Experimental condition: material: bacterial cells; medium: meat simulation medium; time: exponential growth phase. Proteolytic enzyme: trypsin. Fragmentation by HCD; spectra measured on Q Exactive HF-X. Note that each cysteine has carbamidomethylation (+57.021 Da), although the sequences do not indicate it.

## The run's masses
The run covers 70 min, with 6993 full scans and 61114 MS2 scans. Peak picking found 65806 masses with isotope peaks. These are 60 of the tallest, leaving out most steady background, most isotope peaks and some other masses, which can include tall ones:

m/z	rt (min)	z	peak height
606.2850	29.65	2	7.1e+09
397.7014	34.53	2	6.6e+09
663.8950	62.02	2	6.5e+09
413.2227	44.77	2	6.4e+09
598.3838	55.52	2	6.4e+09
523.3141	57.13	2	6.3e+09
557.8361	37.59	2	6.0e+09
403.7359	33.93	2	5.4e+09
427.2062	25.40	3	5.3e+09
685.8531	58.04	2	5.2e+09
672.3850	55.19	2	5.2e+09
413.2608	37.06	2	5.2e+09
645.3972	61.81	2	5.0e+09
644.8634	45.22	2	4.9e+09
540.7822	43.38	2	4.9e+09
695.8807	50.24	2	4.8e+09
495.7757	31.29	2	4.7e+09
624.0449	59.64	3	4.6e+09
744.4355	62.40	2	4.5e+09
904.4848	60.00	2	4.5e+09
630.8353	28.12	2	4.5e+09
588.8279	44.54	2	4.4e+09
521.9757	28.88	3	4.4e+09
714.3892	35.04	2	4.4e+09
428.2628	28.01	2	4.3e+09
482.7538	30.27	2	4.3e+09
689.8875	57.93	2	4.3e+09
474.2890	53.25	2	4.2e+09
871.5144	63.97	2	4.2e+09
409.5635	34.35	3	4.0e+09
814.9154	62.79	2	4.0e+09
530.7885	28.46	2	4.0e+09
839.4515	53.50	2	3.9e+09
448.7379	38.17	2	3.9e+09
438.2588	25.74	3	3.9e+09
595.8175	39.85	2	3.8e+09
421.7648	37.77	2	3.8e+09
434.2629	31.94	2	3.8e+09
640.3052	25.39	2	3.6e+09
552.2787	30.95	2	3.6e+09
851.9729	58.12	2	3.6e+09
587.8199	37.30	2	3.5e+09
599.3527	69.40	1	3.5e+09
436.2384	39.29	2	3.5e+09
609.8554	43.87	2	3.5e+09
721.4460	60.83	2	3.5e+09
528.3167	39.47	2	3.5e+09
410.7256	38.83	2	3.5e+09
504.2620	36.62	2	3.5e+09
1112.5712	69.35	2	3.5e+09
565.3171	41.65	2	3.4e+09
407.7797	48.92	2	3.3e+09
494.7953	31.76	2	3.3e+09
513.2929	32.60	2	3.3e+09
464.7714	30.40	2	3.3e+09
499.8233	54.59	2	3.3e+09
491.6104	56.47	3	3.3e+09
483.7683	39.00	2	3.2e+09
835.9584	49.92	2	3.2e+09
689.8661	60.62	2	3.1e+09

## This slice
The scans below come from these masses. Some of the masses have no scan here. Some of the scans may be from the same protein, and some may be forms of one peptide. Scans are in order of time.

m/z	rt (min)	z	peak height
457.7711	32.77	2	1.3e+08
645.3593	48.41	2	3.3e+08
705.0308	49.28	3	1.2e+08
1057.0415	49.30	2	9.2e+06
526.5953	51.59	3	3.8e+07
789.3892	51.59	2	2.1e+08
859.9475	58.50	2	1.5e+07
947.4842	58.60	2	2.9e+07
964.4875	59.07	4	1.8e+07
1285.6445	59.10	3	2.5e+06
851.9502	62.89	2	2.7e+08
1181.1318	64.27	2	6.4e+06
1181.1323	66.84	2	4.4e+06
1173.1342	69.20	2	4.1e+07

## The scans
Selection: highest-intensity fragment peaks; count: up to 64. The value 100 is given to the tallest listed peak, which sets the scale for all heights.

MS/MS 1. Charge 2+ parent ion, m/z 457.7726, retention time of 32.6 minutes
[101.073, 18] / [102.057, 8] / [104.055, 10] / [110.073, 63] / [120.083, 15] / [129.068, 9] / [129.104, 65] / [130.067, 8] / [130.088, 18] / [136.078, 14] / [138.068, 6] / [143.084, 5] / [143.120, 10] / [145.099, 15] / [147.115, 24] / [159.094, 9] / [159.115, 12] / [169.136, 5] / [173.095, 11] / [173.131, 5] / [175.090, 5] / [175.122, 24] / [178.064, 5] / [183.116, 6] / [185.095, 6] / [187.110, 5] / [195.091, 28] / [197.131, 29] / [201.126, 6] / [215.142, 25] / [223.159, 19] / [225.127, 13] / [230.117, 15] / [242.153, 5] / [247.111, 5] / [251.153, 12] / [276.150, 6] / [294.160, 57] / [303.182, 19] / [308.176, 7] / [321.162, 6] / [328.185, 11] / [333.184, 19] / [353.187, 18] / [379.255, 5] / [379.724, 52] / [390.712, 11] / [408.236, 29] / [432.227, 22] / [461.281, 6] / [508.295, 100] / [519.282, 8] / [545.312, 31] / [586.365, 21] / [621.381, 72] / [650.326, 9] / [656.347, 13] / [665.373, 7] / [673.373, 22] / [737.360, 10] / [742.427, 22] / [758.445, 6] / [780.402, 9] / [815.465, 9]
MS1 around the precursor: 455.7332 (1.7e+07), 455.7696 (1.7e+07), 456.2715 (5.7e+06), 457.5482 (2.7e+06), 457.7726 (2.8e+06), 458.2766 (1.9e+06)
Ion assignments: immonium H at 110.073 | a2 at 129.104 | immonium Y at 136.078 | y1 at 175.122 | internal GH at 195.091 | internal HI-28 at 223.159 | internal HI at 251.153 | b3-18 at 276.150 | b3 at 294.160 | internal GHI at 308.176 | y2-17 at 321.162 | y6^2 at 379.724 | y7^2 at 408.236 | y4 at 508.295 | y5 at 621.381 | y6 at 758.445 | y7 at 815.465
Best candidate: VGHIGLYR 0.99

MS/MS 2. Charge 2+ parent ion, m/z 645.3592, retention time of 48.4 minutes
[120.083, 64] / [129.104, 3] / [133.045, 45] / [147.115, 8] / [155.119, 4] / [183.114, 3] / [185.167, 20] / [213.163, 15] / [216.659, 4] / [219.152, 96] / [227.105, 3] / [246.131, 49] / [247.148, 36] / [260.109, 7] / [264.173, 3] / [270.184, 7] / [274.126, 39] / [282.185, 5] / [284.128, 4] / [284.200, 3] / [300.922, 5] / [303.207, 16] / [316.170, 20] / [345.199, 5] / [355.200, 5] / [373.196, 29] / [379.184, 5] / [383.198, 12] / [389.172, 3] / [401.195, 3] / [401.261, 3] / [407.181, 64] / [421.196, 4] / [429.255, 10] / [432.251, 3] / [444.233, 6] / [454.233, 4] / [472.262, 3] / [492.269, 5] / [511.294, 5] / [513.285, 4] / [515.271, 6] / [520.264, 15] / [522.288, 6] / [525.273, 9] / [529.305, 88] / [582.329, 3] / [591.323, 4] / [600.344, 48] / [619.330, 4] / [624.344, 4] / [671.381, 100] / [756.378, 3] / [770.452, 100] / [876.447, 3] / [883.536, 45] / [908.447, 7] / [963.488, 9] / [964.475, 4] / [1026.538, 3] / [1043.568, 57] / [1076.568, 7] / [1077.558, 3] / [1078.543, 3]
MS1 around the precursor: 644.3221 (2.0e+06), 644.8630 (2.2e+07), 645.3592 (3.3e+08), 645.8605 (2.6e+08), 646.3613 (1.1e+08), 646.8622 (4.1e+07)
Ion assignments: immonium F at 120.083 | y1-18 at 129.104 | immonium C(cam) at 133.045 | y1 at 147.115 | internal LV-28 at 185.167 | internal LV at 213.163 | a2 at 219.152 | internal PE at 227.105 | internal CL-28 at 246.131 | b2 at 247.148 | internal VC at 260.109 | internal CL at 274.126 | internal PEG at 284.128 | internal LVA at 284.200 | y3 at 303.207 | internal VCL at 373.196 | a3 at 379.184 | internal PEGV at 383.198 | b3-18 at 389.172 | b3 at 407.181 | y4 at 432.251 | internal CLVA at 444.233 | internal VCLV at 472.262 | a4 at 492.269 | y5-18 at 511.294 | y10-18^2 at 513.285 | b4 at 520.264 | y10^2 at 522.288 | y5 at 529.305 | y6-18 at 582.329 | y6 at 600.344 | b5 at 619.330 | y7 at 671.381 | y8 at 770.452 | y9 at 883.536 | y10-17 at 1026.538 | y10 at 1043.568
Best candidate: FVCLVAAPEGVK 0.99

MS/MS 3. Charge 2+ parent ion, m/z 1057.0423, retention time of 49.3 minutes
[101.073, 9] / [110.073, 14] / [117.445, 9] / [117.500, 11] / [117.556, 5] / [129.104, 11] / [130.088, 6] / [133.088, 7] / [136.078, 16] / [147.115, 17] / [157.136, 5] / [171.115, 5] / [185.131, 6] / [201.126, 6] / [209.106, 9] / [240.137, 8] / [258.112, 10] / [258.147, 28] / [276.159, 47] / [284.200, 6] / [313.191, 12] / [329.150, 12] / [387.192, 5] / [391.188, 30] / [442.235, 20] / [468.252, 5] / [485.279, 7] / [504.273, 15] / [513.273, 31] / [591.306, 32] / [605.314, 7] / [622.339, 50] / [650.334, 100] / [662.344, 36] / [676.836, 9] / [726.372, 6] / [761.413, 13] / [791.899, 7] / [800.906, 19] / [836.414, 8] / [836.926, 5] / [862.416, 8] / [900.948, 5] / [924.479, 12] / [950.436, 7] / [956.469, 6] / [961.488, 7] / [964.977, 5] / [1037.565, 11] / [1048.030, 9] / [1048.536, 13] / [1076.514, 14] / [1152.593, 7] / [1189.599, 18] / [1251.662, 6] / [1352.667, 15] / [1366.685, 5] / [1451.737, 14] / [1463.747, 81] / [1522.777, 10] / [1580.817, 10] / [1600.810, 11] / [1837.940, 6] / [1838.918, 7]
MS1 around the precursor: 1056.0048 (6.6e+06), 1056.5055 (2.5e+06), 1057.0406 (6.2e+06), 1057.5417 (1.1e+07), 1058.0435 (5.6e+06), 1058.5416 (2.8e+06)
Ion assignments: immonium Q at 101.073 | immonium H at 110.073 | y1-18 at 129.104 | y1-17 at 130.088 | immonium Y at 136.078 | y1 at 147.115 | a2 at 157.136 | internal VA at 171.115 | b2 at 185.131 | internal SL at 201.126 | internal AH at 209.106 | internal QE at 258.112 | y2-18 at 258.147 | y2 at 276.159 | b3 at 313.191 | internal QEA at 329.150 | internal ASLD at 387.192 | y3 at 391.188 | b4 at 442.235 | a5 at 485.279 | y4 at 504.273 | b5 at 513.273 | y5 at 591.306 | a6 at 622.339 | b6 at 650.334 | y6 at 662.344 | b12^2 at 676.836 | b13^2 at 726.372 | y7 at 761.413 | y14-18^2 at 791.899 | y14^2 at 800.906 | b8 at 862.416 | y16^2 at 900.948 | y8 at 924.479 | y17-17^2 at 956.469 | b9 at 961.488 | y17^2 at 964.977 | y9 at 1037.565 | precursor-18^2 at 1048.030 | precursor-17^2 at 1048.536 | b10 at 1076.514 | y10 at 1152.593 | b11 at 1189.599 | y11 at 1251.662 | b12 at 1352.667 | y12 at 1366.685 | b13 at 1451.737 | y13 at 1463.747 | b14 at 1522.777 | y14 at 1600.810
Best candidate: ALQEAHPDVDIYVASLDEK 0.99

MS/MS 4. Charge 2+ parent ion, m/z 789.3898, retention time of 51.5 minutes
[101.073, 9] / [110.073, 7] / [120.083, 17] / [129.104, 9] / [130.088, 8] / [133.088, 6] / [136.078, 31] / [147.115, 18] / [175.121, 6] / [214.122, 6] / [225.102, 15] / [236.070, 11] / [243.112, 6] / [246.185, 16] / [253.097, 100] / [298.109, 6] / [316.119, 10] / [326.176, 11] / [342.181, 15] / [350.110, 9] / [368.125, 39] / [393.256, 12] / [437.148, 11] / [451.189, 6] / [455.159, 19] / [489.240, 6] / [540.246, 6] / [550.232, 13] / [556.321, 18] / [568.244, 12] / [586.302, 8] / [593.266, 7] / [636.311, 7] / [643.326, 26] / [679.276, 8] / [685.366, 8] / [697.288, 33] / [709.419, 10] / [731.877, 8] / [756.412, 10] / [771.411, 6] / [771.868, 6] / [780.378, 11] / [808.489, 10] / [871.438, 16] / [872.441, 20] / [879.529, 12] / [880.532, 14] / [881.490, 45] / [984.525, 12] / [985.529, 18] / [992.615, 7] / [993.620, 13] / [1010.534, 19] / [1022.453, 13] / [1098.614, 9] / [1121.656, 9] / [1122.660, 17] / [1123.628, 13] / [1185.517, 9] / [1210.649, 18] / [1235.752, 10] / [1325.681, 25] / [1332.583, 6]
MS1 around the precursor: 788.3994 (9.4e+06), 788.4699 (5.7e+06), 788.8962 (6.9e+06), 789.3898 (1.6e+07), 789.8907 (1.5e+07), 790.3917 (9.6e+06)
Ion assignments: immonium H at 110.073 | immonium F at 120.083 | y1-18 at 129.104 | y1-17 at 130.088 | immonium Y at 136.078 | y1 at 147.115 | a2 at 225.102 | y2 at 246.185 | b2 at 253.097 | internal EPV at 326.176 | b3-18 at 350.110 | b3 at 368.125 | y3 at 393.256 | b4-18 at 437.148 | b4 at 455.159 | internal PVEY at 489.240 | a5 at 540.246 | b5-18 at 550.232 | y4 at 556.321 | b5 at 568.244 | b10^2 at 593.266 | internal PVEYF at 636.311 | b6-18 at 679.276 | y5 at 685.366 | b6 at 697.288 | y12^2 at 731.877 | precursor-18^2 at 780.378 | y7 at 881.490 | y8 at 1010.534 | b9 at 1022.453 | y9 at 1123.628 | b10 at 1185.517 | y10 at 1210.649 | y11 at 1325.681 | b11 at 1332.583
Best candidate: DHDSLEPVEYFVK 0.99
Apparently also in the isolation window: VNQLELAVINLHGR, 2+, precursor 788.47. Ions: y1 at 175.121 | b2 at 214.122 | b3 at 342.181 | y6 at 709.419 | y7 at 808.489 | y8 at 879.529 | y9 at 992.615 | y10 at 1121.656

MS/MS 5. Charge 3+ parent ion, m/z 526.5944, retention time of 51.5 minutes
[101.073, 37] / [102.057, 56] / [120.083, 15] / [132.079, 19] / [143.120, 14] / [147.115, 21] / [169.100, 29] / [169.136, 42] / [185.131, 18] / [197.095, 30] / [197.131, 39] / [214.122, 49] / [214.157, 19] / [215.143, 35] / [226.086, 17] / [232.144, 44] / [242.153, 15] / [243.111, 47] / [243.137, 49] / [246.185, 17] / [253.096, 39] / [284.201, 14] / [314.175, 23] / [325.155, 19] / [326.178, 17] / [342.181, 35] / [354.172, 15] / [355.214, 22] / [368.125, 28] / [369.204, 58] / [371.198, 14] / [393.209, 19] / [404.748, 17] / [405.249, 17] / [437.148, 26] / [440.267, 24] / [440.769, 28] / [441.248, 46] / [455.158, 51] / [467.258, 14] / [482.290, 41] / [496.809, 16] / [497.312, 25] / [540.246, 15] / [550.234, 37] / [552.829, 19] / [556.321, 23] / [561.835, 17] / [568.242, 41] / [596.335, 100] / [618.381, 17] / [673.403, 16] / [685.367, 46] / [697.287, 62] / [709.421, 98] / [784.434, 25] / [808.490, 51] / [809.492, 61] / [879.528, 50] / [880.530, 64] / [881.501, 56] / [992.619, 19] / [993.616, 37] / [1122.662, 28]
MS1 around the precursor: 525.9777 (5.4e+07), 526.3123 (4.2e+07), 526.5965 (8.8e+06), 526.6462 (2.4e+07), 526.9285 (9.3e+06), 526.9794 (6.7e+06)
The same neutral mass as scan 4, in a different charge state and at about the same time. The peaks in common include that scan's b3, b4, b5, b6, y1, y2, y4 and y5.
Ion assignments: immonium E at 102.057 | immonium F at 120.083 | y1 at 147.115 | y3^2 at 197.131 | y2 at 246.185 | b2 at 253.096 | b3 at 368.125 | b4-18 at 437.148 | y7^2 at 441.248 | b4 at 455.158 | a5 at 540.246 | b5-18 at 550.234 | y4 at 556.321 | b5 at 568.242 | y5 at 685.367 | b6 at 697.287 | y6 at 784.434
Best candidate: DHDSLEPVEYFVK 0.99
Apparently also in the isolation window: VNQLELAVINLHGR, 3+, precursor 525.98. Ions: b2 at 214.122 | y2 at 232.144 | b3 at 342.181 | y3 at 369.204 | y4 at 482.290 | y5 at 596.335 | y6 at 709.421 | y7 at 808.490 | y8 at 879.528 | y9 at 992.619

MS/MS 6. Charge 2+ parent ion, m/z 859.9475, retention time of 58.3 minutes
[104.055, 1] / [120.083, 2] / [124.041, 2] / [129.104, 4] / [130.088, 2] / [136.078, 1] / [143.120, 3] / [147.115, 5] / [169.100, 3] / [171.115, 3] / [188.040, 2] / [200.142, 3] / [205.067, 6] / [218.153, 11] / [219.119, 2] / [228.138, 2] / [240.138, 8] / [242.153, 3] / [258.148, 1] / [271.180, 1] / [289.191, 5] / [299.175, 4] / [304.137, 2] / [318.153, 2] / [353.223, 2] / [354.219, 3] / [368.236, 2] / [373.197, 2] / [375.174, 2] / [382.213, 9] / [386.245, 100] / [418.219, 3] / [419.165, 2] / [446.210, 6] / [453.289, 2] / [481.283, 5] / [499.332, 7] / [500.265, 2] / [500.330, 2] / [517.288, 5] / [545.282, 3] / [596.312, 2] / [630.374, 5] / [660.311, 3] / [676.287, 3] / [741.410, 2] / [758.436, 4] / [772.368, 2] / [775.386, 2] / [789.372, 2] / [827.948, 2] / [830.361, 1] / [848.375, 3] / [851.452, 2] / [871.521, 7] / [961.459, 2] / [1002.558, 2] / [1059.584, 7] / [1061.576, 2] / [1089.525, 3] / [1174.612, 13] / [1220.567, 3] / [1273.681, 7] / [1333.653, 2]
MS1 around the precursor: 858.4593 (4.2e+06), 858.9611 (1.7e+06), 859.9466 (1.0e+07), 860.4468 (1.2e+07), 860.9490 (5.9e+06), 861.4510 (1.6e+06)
Ion assignments: immonium M at 104.055 | y1-18 at 129.104 | y1-17 at 130.088 | internal GL-28 at 143.120 | y1 at 147.115 | internal PA at 169.100 | internal GL at 171.115 | y2-18 at 200.142 | internal GM[Oxidation] at 205.067 | y2 at 218.153 | internal GLG at 228.138 | internal PAA at 240.138 | b3 at 242.153 | y3-18 at 271.180 | y3 at 289.191 | b4 at 299.175 | internal GM[Oxidation]V at 304.137 | internal LGM[Oxidation] at 318.153 | internal IPAA at 353.223 | y4-18 at 368.236 | internal MLQ at 373.197 | internal GLGM[Oxidation] at 375.174 | b5-64 at 382.213 | y4 at 386.245 | a5 at 418.219 | internal GM[Oxidation]VD at 419.165 | b5 at 446.210 | b6-64 at 481.283 | y5 at 499.332 | a6 at 517.288 | b6 at 545.282 | b7-64 at 596.312 | y6 at 630.374 | b7 at 660.311 | y7-17 at 741.410 | y7 at 758.436 | precursor-64^2 at 827.948 | b9-18 at 830.361 | b9 at 848.375 | y8 at 871.521 | b10 at 961.459 | y9 at 1002.558 | y10 at 1059.584 | b11 at 1089.525 | y11 at 1174.612 | b12 at 1220.567 | y12 at 1273.681 | b13 at 1333.653
Best candidate: AGLGM[Oxidation]VDGMLQMIPAAK 0.99

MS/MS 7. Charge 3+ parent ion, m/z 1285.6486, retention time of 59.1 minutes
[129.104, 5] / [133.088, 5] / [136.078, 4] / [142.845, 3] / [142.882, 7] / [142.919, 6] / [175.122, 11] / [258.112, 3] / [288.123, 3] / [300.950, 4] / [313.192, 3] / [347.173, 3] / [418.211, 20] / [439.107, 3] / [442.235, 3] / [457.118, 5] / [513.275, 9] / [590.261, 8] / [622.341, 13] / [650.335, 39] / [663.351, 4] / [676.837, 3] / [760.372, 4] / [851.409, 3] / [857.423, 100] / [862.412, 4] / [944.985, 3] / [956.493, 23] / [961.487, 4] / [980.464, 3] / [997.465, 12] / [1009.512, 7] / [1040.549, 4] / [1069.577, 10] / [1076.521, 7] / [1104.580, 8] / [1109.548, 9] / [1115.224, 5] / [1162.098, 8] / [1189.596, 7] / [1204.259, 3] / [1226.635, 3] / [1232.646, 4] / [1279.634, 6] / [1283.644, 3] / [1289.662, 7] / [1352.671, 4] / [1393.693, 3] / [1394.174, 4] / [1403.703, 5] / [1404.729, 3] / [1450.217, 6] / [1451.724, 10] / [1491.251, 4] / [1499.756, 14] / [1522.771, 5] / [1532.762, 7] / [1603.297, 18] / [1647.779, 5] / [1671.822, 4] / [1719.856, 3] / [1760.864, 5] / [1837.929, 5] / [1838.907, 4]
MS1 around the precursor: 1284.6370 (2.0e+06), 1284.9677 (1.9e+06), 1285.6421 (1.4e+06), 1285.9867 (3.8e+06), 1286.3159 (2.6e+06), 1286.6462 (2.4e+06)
Relative to scan 3, this peptide measures about 1741.85 Da heavier. Shared peaks include scan 3's b8, b9, b10, b11, b12, b12^2, b13 and b14. Shifted by that mass, divided by the ion's charge: scan 3's y14^2 to 1671.822 (y31^2 here).
Ion assignments: immonium Y at 136.078 | y1 at 175.122 | y5-18^2 at 258.112 | b3 at 313.192 | y3 at 347.173 | y4 at 418.211 | b4 at 442.235 | b5 at 513.275 | y6 at 590.261 | a6 at 622.341 | b6 at 650.335 | b12^2 at 676.837 | y8 at 760.372 | y9 at 857.423 | b8 at 862.412 | y18^2 at 944.985 | y10 at 956.493 | b9 at 961.487 | y19^2 at 1009.512 | y11 at 1069.577 | b10 at 1076.521 | b20^2 at 1104.580 | b21^2 at 1162.098 | b11 at 1189.596 | b22^2 at 1226.635 | y12 at 1232.646 | precursor-18^3 at 1279.634 | b23^2 at 1283.644 | y13 at 1289.662 | b12 at 1352.671 | b25^2 at 1393.693 | y14 at 1403.703 | b26^2 at 1450.217 | b13 at 1451.724 | b27-17^2 at 1491.251 | b27^2 at 1499.756 | b14 at 1522.771 | y15 at 1532.762 | y30^2 at 1603.297 | y16 at 1647.779 | y31^2 at 1671.822 | y17 at 1760.864 | b17 at 1837.929
Best candidate: ALQEAHPDVDIYVASLDEKLDENGYIVPGLGDAGDR 0.99

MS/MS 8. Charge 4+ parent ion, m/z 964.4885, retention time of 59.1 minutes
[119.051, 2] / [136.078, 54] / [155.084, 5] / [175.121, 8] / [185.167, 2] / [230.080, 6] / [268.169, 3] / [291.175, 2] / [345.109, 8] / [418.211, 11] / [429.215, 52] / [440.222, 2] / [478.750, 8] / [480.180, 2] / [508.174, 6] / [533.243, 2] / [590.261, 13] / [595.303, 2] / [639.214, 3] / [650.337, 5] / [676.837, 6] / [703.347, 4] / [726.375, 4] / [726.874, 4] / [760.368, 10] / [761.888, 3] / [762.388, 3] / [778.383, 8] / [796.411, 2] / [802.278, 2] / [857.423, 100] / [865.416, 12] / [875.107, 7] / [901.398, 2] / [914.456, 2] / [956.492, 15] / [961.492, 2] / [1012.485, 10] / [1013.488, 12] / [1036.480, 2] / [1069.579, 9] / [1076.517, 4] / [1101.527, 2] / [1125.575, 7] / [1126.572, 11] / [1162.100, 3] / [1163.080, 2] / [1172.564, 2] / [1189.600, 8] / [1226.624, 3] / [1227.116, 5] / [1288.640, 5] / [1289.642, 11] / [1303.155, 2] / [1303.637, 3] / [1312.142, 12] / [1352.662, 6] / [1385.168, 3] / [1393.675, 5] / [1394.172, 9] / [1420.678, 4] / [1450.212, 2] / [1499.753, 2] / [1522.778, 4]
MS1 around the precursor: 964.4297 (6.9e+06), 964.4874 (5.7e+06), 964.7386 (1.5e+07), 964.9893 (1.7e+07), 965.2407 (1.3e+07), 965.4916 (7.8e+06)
Same neutral mass as scan 7, at another charge and at about the same time. Shared peaks include that scan's b27^2, y1, y4, y6, y8, y9, y10 and y11.
Ion assignments: immonium Y at 136.078 | internal PG at 155.084 | y1 at 175.121 | internal PGL at 268.169 | y4 at 418.211 | y9^2 at 429.215 | internal PGLGD at 440.222 | y10^2 at 478.750 | y5 at 533.243 | y6 at 590.261 | b11^2 at 595.303 | b6 at 650.337 | b12^2 at 676.837 | y7 at 703.347 | b13^2 at 726.375 | b13^2+i at 726.874 | y8 at 760.368 | b14^2 at 761.888 | b14^2+i at 762.388 | y22^3 at 778.383 | b15-18^2 at 796.411 | y9 at 857.423 | b24^3 at 875.107 | y10 at 956.492 | b9 at 961.492 | y11 at 1069.579 | b10 at 1076.517 | b21^2 at 1162.100 | b11-17 at 1172.564 | b11 at 1189.600 | b22^2 at 1226.624 | b22^2+i at 1227.116 | b24-18^2 at 1303.155 | b24-17^2 at 1303.637 | b24^2 at 1312.142 | b12 at 1352.662 | b25-17^2 at 1385.168 | b25^2 at 1393.675 | b25^2+i at 1394.172 | b26^2 at 1450.212 | b27^2 at 1499.753 | b14 at 1522.778
Best candidate: ALQEAHPDVDIYVASLDEKLDENGYIVPGLGDAGDR 0.90

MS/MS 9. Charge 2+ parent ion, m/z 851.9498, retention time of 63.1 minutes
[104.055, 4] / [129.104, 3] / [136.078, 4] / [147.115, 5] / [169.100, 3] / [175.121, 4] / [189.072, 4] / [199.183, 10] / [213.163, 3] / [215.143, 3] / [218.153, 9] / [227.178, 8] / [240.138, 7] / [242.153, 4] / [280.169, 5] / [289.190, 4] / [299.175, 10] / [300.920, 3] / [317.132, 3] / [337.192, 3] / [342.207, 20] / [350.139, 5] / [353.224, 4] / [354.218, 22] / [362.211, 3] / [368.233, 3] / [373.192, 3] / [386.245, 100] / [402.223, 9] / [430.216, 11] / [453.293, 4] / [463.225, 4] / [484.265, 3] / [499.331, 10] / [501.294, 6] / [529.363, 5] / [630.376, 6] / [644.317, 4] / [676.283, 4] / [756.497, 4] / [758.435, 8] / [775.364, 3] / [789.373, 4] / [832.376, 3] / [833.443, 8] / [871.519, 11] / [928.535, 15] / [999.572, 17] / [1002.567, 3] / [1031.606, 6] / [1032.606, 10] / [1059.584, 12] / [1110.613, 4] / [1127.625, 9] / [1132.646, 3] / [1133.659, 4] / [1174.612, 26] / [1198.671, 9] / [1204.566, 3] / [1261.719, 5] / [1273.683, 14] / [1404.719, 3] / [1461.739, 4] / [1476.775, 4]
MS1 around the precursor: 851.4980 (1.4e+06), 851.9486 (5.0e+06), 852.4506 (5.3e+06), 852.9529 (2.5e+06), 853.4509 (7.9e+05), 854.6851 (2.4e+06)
Relative to scan 6, the neutral mass is about 16.00 Da lighter. Shared peaks include scan 6's y5, y6, y7, y8, y9, y10, y11 and y12. Shifted by that mass: that scan's b5 to 430.216, b7 to 644.317, b9 to 832.376, b12 to 1204.566.
Ion assignments: immonium M at 104.055 | y1-18 at 129.104 | y1 at 147.115 | internal PA at 169.100 | internal GM at 189.072 | y2 at 218.153 | internal PAA at 240.138 | b3 at 242.153 | y3 at 289.190 | b4 at 299.175 | internal IPAA at 353.224 | y4-18 at 368.233 | internal MLQ at 373.192 | y4 at 386.245 | a5 at 402.223 | b5 at 430.216 | y5 at 499.331 | y6 at 630.376 | b7 at 644.317 | y7 at 758.435 | b9 at 832.376 | y8 at 871.519 | y9 at 1002.567 | y10 at 1059.584 | y11 at 1174.612 | b12 at 1204.566 | y12 at 1273.683 | y13 at 1404.719 | y14 at 1461.739
Best candidate: AGLGMVDGMLQMIPAAK 0.99
Apparently also in the isolation window: LLDYAQAGDNIGALLR, 2+, precursor 851.97. Ions: y1 at 175.121 | b2 at 227.178 | b3 at 342.207 | y9 at 928.535 | y10 at 999.572 | y11 at 1127.625 | y12 at 1198.671

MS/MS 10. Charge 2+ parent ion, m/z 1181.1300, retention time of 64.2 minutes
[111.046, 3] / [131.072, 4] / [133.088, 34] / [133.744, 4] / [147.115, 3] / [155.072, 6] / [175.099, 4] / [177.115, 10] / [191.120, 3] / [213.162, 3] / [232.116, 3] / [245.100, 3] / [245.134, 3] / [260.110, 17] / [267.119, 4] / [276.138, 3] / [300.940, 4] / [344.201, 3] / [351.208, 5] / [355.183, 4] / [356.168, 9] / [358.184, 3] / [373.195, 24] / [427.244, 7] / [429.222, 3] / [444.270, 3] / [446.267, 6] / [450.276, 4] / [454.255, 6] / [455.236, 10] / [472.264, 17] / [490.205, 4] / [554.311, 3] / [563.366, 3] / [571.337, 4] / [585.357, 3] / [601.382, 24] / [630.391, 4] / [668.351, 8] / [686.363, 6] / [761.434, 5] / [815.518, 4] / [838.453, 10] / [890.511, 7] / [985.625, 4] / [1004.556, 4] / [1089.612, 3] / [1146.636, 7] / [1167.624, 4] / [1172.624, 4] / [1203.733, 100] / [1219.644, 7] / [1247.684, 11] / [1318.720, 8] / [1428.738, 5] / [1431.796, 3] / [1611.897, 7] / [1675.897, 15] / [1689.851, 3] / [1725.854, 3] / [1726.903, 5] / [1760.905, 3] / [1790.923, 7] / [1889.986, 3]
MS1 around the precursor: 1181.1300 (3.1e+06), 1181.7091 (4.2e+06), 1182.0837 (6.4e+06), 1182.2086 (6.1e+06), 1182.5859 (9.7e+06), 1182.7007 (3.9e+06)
Ion assignments: y1 at 147.115 | a2 at 232.116 | b2 at 260.110 | b3-18 at 355.183 | b3-17 at 356.168 | internal PM[Oxidation]L at 358.184 | b3 at 373.195 | internal PM[Oxidation]LA at 429.222 | a4 at 444.270 | y4 at 446.267 | b4-18 at 454.255 | b4-17 at 455.236 | b4 at 472.264 | b5-17 at 554.311 | b5 at 571.337 | y6 at 630.391 | b6-18 at 668.351 | b6 at 686.363 | y7 at 761.434 | y17^2 at 838.453 | y11 at 1089.612 | y12 at 1146.636 | precursor-17^2 at 1172.624 | y13 at 1247.684 | y14 at 1318.720 | y15 at 1431.796 | y17-64 at 1611.897 | y17 at 1675.897 | y18 at 1790.923 | y19 at 1889.986
Best candidate: QMLVVDPM[Oxidation]LATGGSAIMAIDALK 0.99
Apparently also in the isolation window: MQTEIANFNFYNPTEIVFGK, 2+, precursor 1182.08. Ions: y3 at 351.208 | y4 at 450.276 | b4 at 490.205 | y5 at 563.366 | y8 at 890.511 | y9 at 1004.556 | y10 at 1167.624 | y12 at 1428.738 | y14 at 1689.851

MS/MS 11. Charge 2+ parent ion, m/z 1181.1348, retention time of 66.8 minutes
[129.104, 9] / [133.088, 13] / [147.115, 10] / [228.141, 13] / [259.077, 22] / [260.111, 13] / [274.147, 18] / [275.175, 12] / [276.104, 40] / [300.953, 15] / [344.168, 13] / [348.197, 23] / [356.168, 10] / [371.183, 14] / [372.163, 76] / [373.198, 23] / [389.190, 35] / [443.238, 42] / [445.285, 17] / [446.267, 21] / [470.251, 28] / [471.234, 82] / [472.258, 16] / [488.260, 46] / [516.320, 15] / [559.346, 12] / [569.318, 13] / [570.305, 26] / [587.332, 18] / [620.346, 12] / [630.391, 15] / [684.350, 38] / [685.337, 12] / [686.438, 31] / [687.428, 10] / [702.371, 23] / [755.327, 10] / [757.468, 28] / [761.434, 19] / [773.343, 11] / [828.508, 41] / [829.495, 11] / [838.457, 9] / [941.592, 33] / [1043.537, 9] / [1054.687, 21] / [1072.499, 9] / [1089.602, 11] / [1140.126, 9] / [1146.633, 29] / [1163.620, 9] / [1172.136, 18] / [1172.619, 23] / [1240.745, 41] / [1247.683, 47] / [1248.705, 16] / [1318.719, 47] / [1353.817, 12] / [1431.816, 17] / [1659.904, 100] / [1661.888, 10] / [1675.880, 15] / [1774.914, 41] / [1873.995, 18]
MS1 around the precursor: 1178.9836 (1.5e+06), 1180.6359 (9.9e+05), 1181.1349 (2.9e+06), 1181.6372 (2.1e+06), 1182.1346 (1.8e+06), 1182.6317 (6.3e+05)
Same precursor as scan 10, but 3 min later. A modification may sit on another residue here, which would move the fragments between the two sites. The peaks in common include that scan's y4, y6, y7, y11, y12, y13, y14 and y15.
Ion assignments: y1-18 at 129.104 | y1 at 147.115 | b2-17 at 259.077 | b2 at 276.104 | b3-18 at 371.183 | b3-17 at 372.163 | b3 at 389.190 | y4 at 446.267 | b4-18 at 470.251 | b4-17 at 471.234 | b4 at 488.260 | y5 at 559.346 | b5-18 at 569.318 | b5-17 at 570.305 | b5 at 587.332 | y6 at 630.391 | b6-18 at 684.350 | b6-17 at 685.337 | y7 at 761.434 | b9 at 1043.537 | y11 at 1089.602 | y12 at 1146.633 | precursor-18^2 at 1172.136 | precursor-17^2 at 1172.619 | y13 at 1247.683 | y14 at 1318.719 | y15 at 1431.816 | y17 at 1659.904 | y18 at 1774.914 | y19 at 1873.995
Best candidate: QM[Oxidation]LVVDPMLATGGSAIMAIDALK 0.99

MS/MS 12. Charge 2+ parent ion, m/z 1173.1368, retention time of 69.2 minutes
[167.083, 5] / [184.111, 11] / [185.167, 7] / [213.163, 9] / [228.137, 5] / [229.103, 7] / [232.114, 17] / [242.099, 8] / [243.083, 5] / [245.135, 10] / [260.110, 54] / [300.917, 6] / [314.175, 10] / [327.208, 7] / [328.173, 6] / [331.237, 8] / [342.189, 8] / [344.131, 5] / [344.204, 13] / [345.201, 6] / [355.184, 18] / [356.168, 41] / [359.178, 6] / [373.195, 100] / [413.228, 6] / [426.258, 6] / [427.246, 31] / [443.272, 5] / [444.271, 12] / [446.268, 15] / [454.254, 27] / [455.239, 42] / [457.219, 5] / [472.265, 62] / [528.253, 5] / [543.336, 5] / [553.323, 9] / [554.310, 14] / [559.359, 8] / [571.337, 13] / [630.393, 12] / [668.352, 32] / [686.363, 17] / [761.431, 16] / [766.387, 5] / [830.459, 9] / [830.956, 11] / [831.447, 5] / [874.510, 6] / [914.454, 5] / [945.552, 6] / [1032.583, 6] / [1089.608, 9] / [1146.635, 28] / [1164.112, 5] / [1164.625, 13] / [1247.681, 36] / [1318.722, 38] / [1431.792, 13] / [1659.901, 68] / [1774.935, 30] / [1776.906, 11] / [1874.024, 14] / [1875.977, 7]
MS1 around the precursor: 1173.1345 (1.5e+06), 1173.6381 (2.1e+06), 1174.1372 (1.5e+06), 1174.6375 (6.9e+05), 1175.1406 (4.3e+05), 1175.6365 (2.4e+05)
Relative to scan 10, the neutral mass is about 15.99 Da lighter. Shared peaks include scan 10's y4, y6, y7, y11, y12, y13, y14 and y15. Shifted by that mass, divided by the ion's charge: that scan's y17 to 1659.901, y17^2 to 830.459, y18 to 1774.935, y19 to 1874.024.
Ion assignments: internal LV-28 at 185.167 | internal LV at 213.163 | internal PM at 229.103 | a2 at 232.114 | b2-18 at 242.099 | b2-17 at 243.083 | internal ML at 245.135 | b2 at 260.110 | internal VVD at 314.175 | y3 at 331.237 | internal PML at 342.189 | internal DPM at 344.131 | internal MLV at 344.204 | a3 at 345.201 | b3-18 at 355.184 | b3-17 at 356.168 | b3 at 373.195 | internal PMLA at 413.228 | internal MLVV at 443.272 | a4 at 444.271 | y4 at 446.268 | b4-18 at 454.254 | b4-17 at 455.239 | internal DPML at 457.219 | b4 at 472.265 | a5 at 543.336 | b5-18 at 553.323 | b5-17 at 554.310 | y5 at 559.359 | b5 at 571.337 | y6 at 630.393 | b6-18 at 668.352 | b6 at 686.363 | y7 at 761.431 | b7-17 at 766.387 | y17^2 at 830.459 | y17^2+i at 830.956 | y8 at 874.510 | b8 at 914.454 | y9 at 945.552 | y10 at 1032.583 | y11 at 1089.608 | y12 at 1146.635 | precursor-18^2 at 1164.112 | precursor-17^2 at 1164.625 | y13 at 1247.681 | y14 at 1318.722 | y15 at 1431.792 | y17 at 1659.901 | y18 at 1774.935 | y19 at 1874.024
Best candidate: QMLVVDPMLATGGSAIMAIDALK 0.99

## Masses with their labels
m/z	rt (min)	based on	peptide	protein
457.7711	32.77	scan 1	VGHIGLYR	upp
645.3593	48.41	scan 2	FVCLVAAPEGVK	upp
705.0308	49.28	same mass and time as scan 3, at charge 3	ALQEAHPDVDIYVASLDEK	upp
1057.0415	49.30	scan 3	ALQEAHPDVDIYVASLDEK	upp
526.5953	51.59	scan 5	DHDSLEPVEYFVK	upp
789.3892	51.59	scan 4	DHDSLEPVEYFVK	upp
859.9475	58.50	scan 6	AGLGM[Oxidation]VDGMLQMIPAAK	upp
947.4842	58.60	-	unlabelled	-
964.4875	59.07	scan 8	ALQEAHPDVDIYVASLDEKLDENGYIVPGLGDAGDR	upp
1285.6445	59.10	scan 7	ALQEAHPDVDIYVASLDEKLDENGYIVPGLGDAGDR	upp
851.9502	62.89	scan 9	AGLGMVDGMLQMIPAAK	upp
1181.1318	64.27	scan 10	QMLVVDPM[Oxidation]LATGGSAIMAIDALK	upp
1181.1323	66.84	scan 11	QM[Oxidation]LVVDPMLATGGSAIMAIDALK	upp
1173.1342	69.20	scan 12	QMLVVDPMLATGGSAIMAIDALK	upp

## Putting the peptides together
- Scans 1, 2, 3, 4, 5, 6, 7, 8, 9, 10, 11 and 12: 7 peptides of Uracil phosphoribosyltransferase (upp, A0A2R7ZYI6). These scans cover residues 80-117, 126-148 and 157-204 of its 209 residues.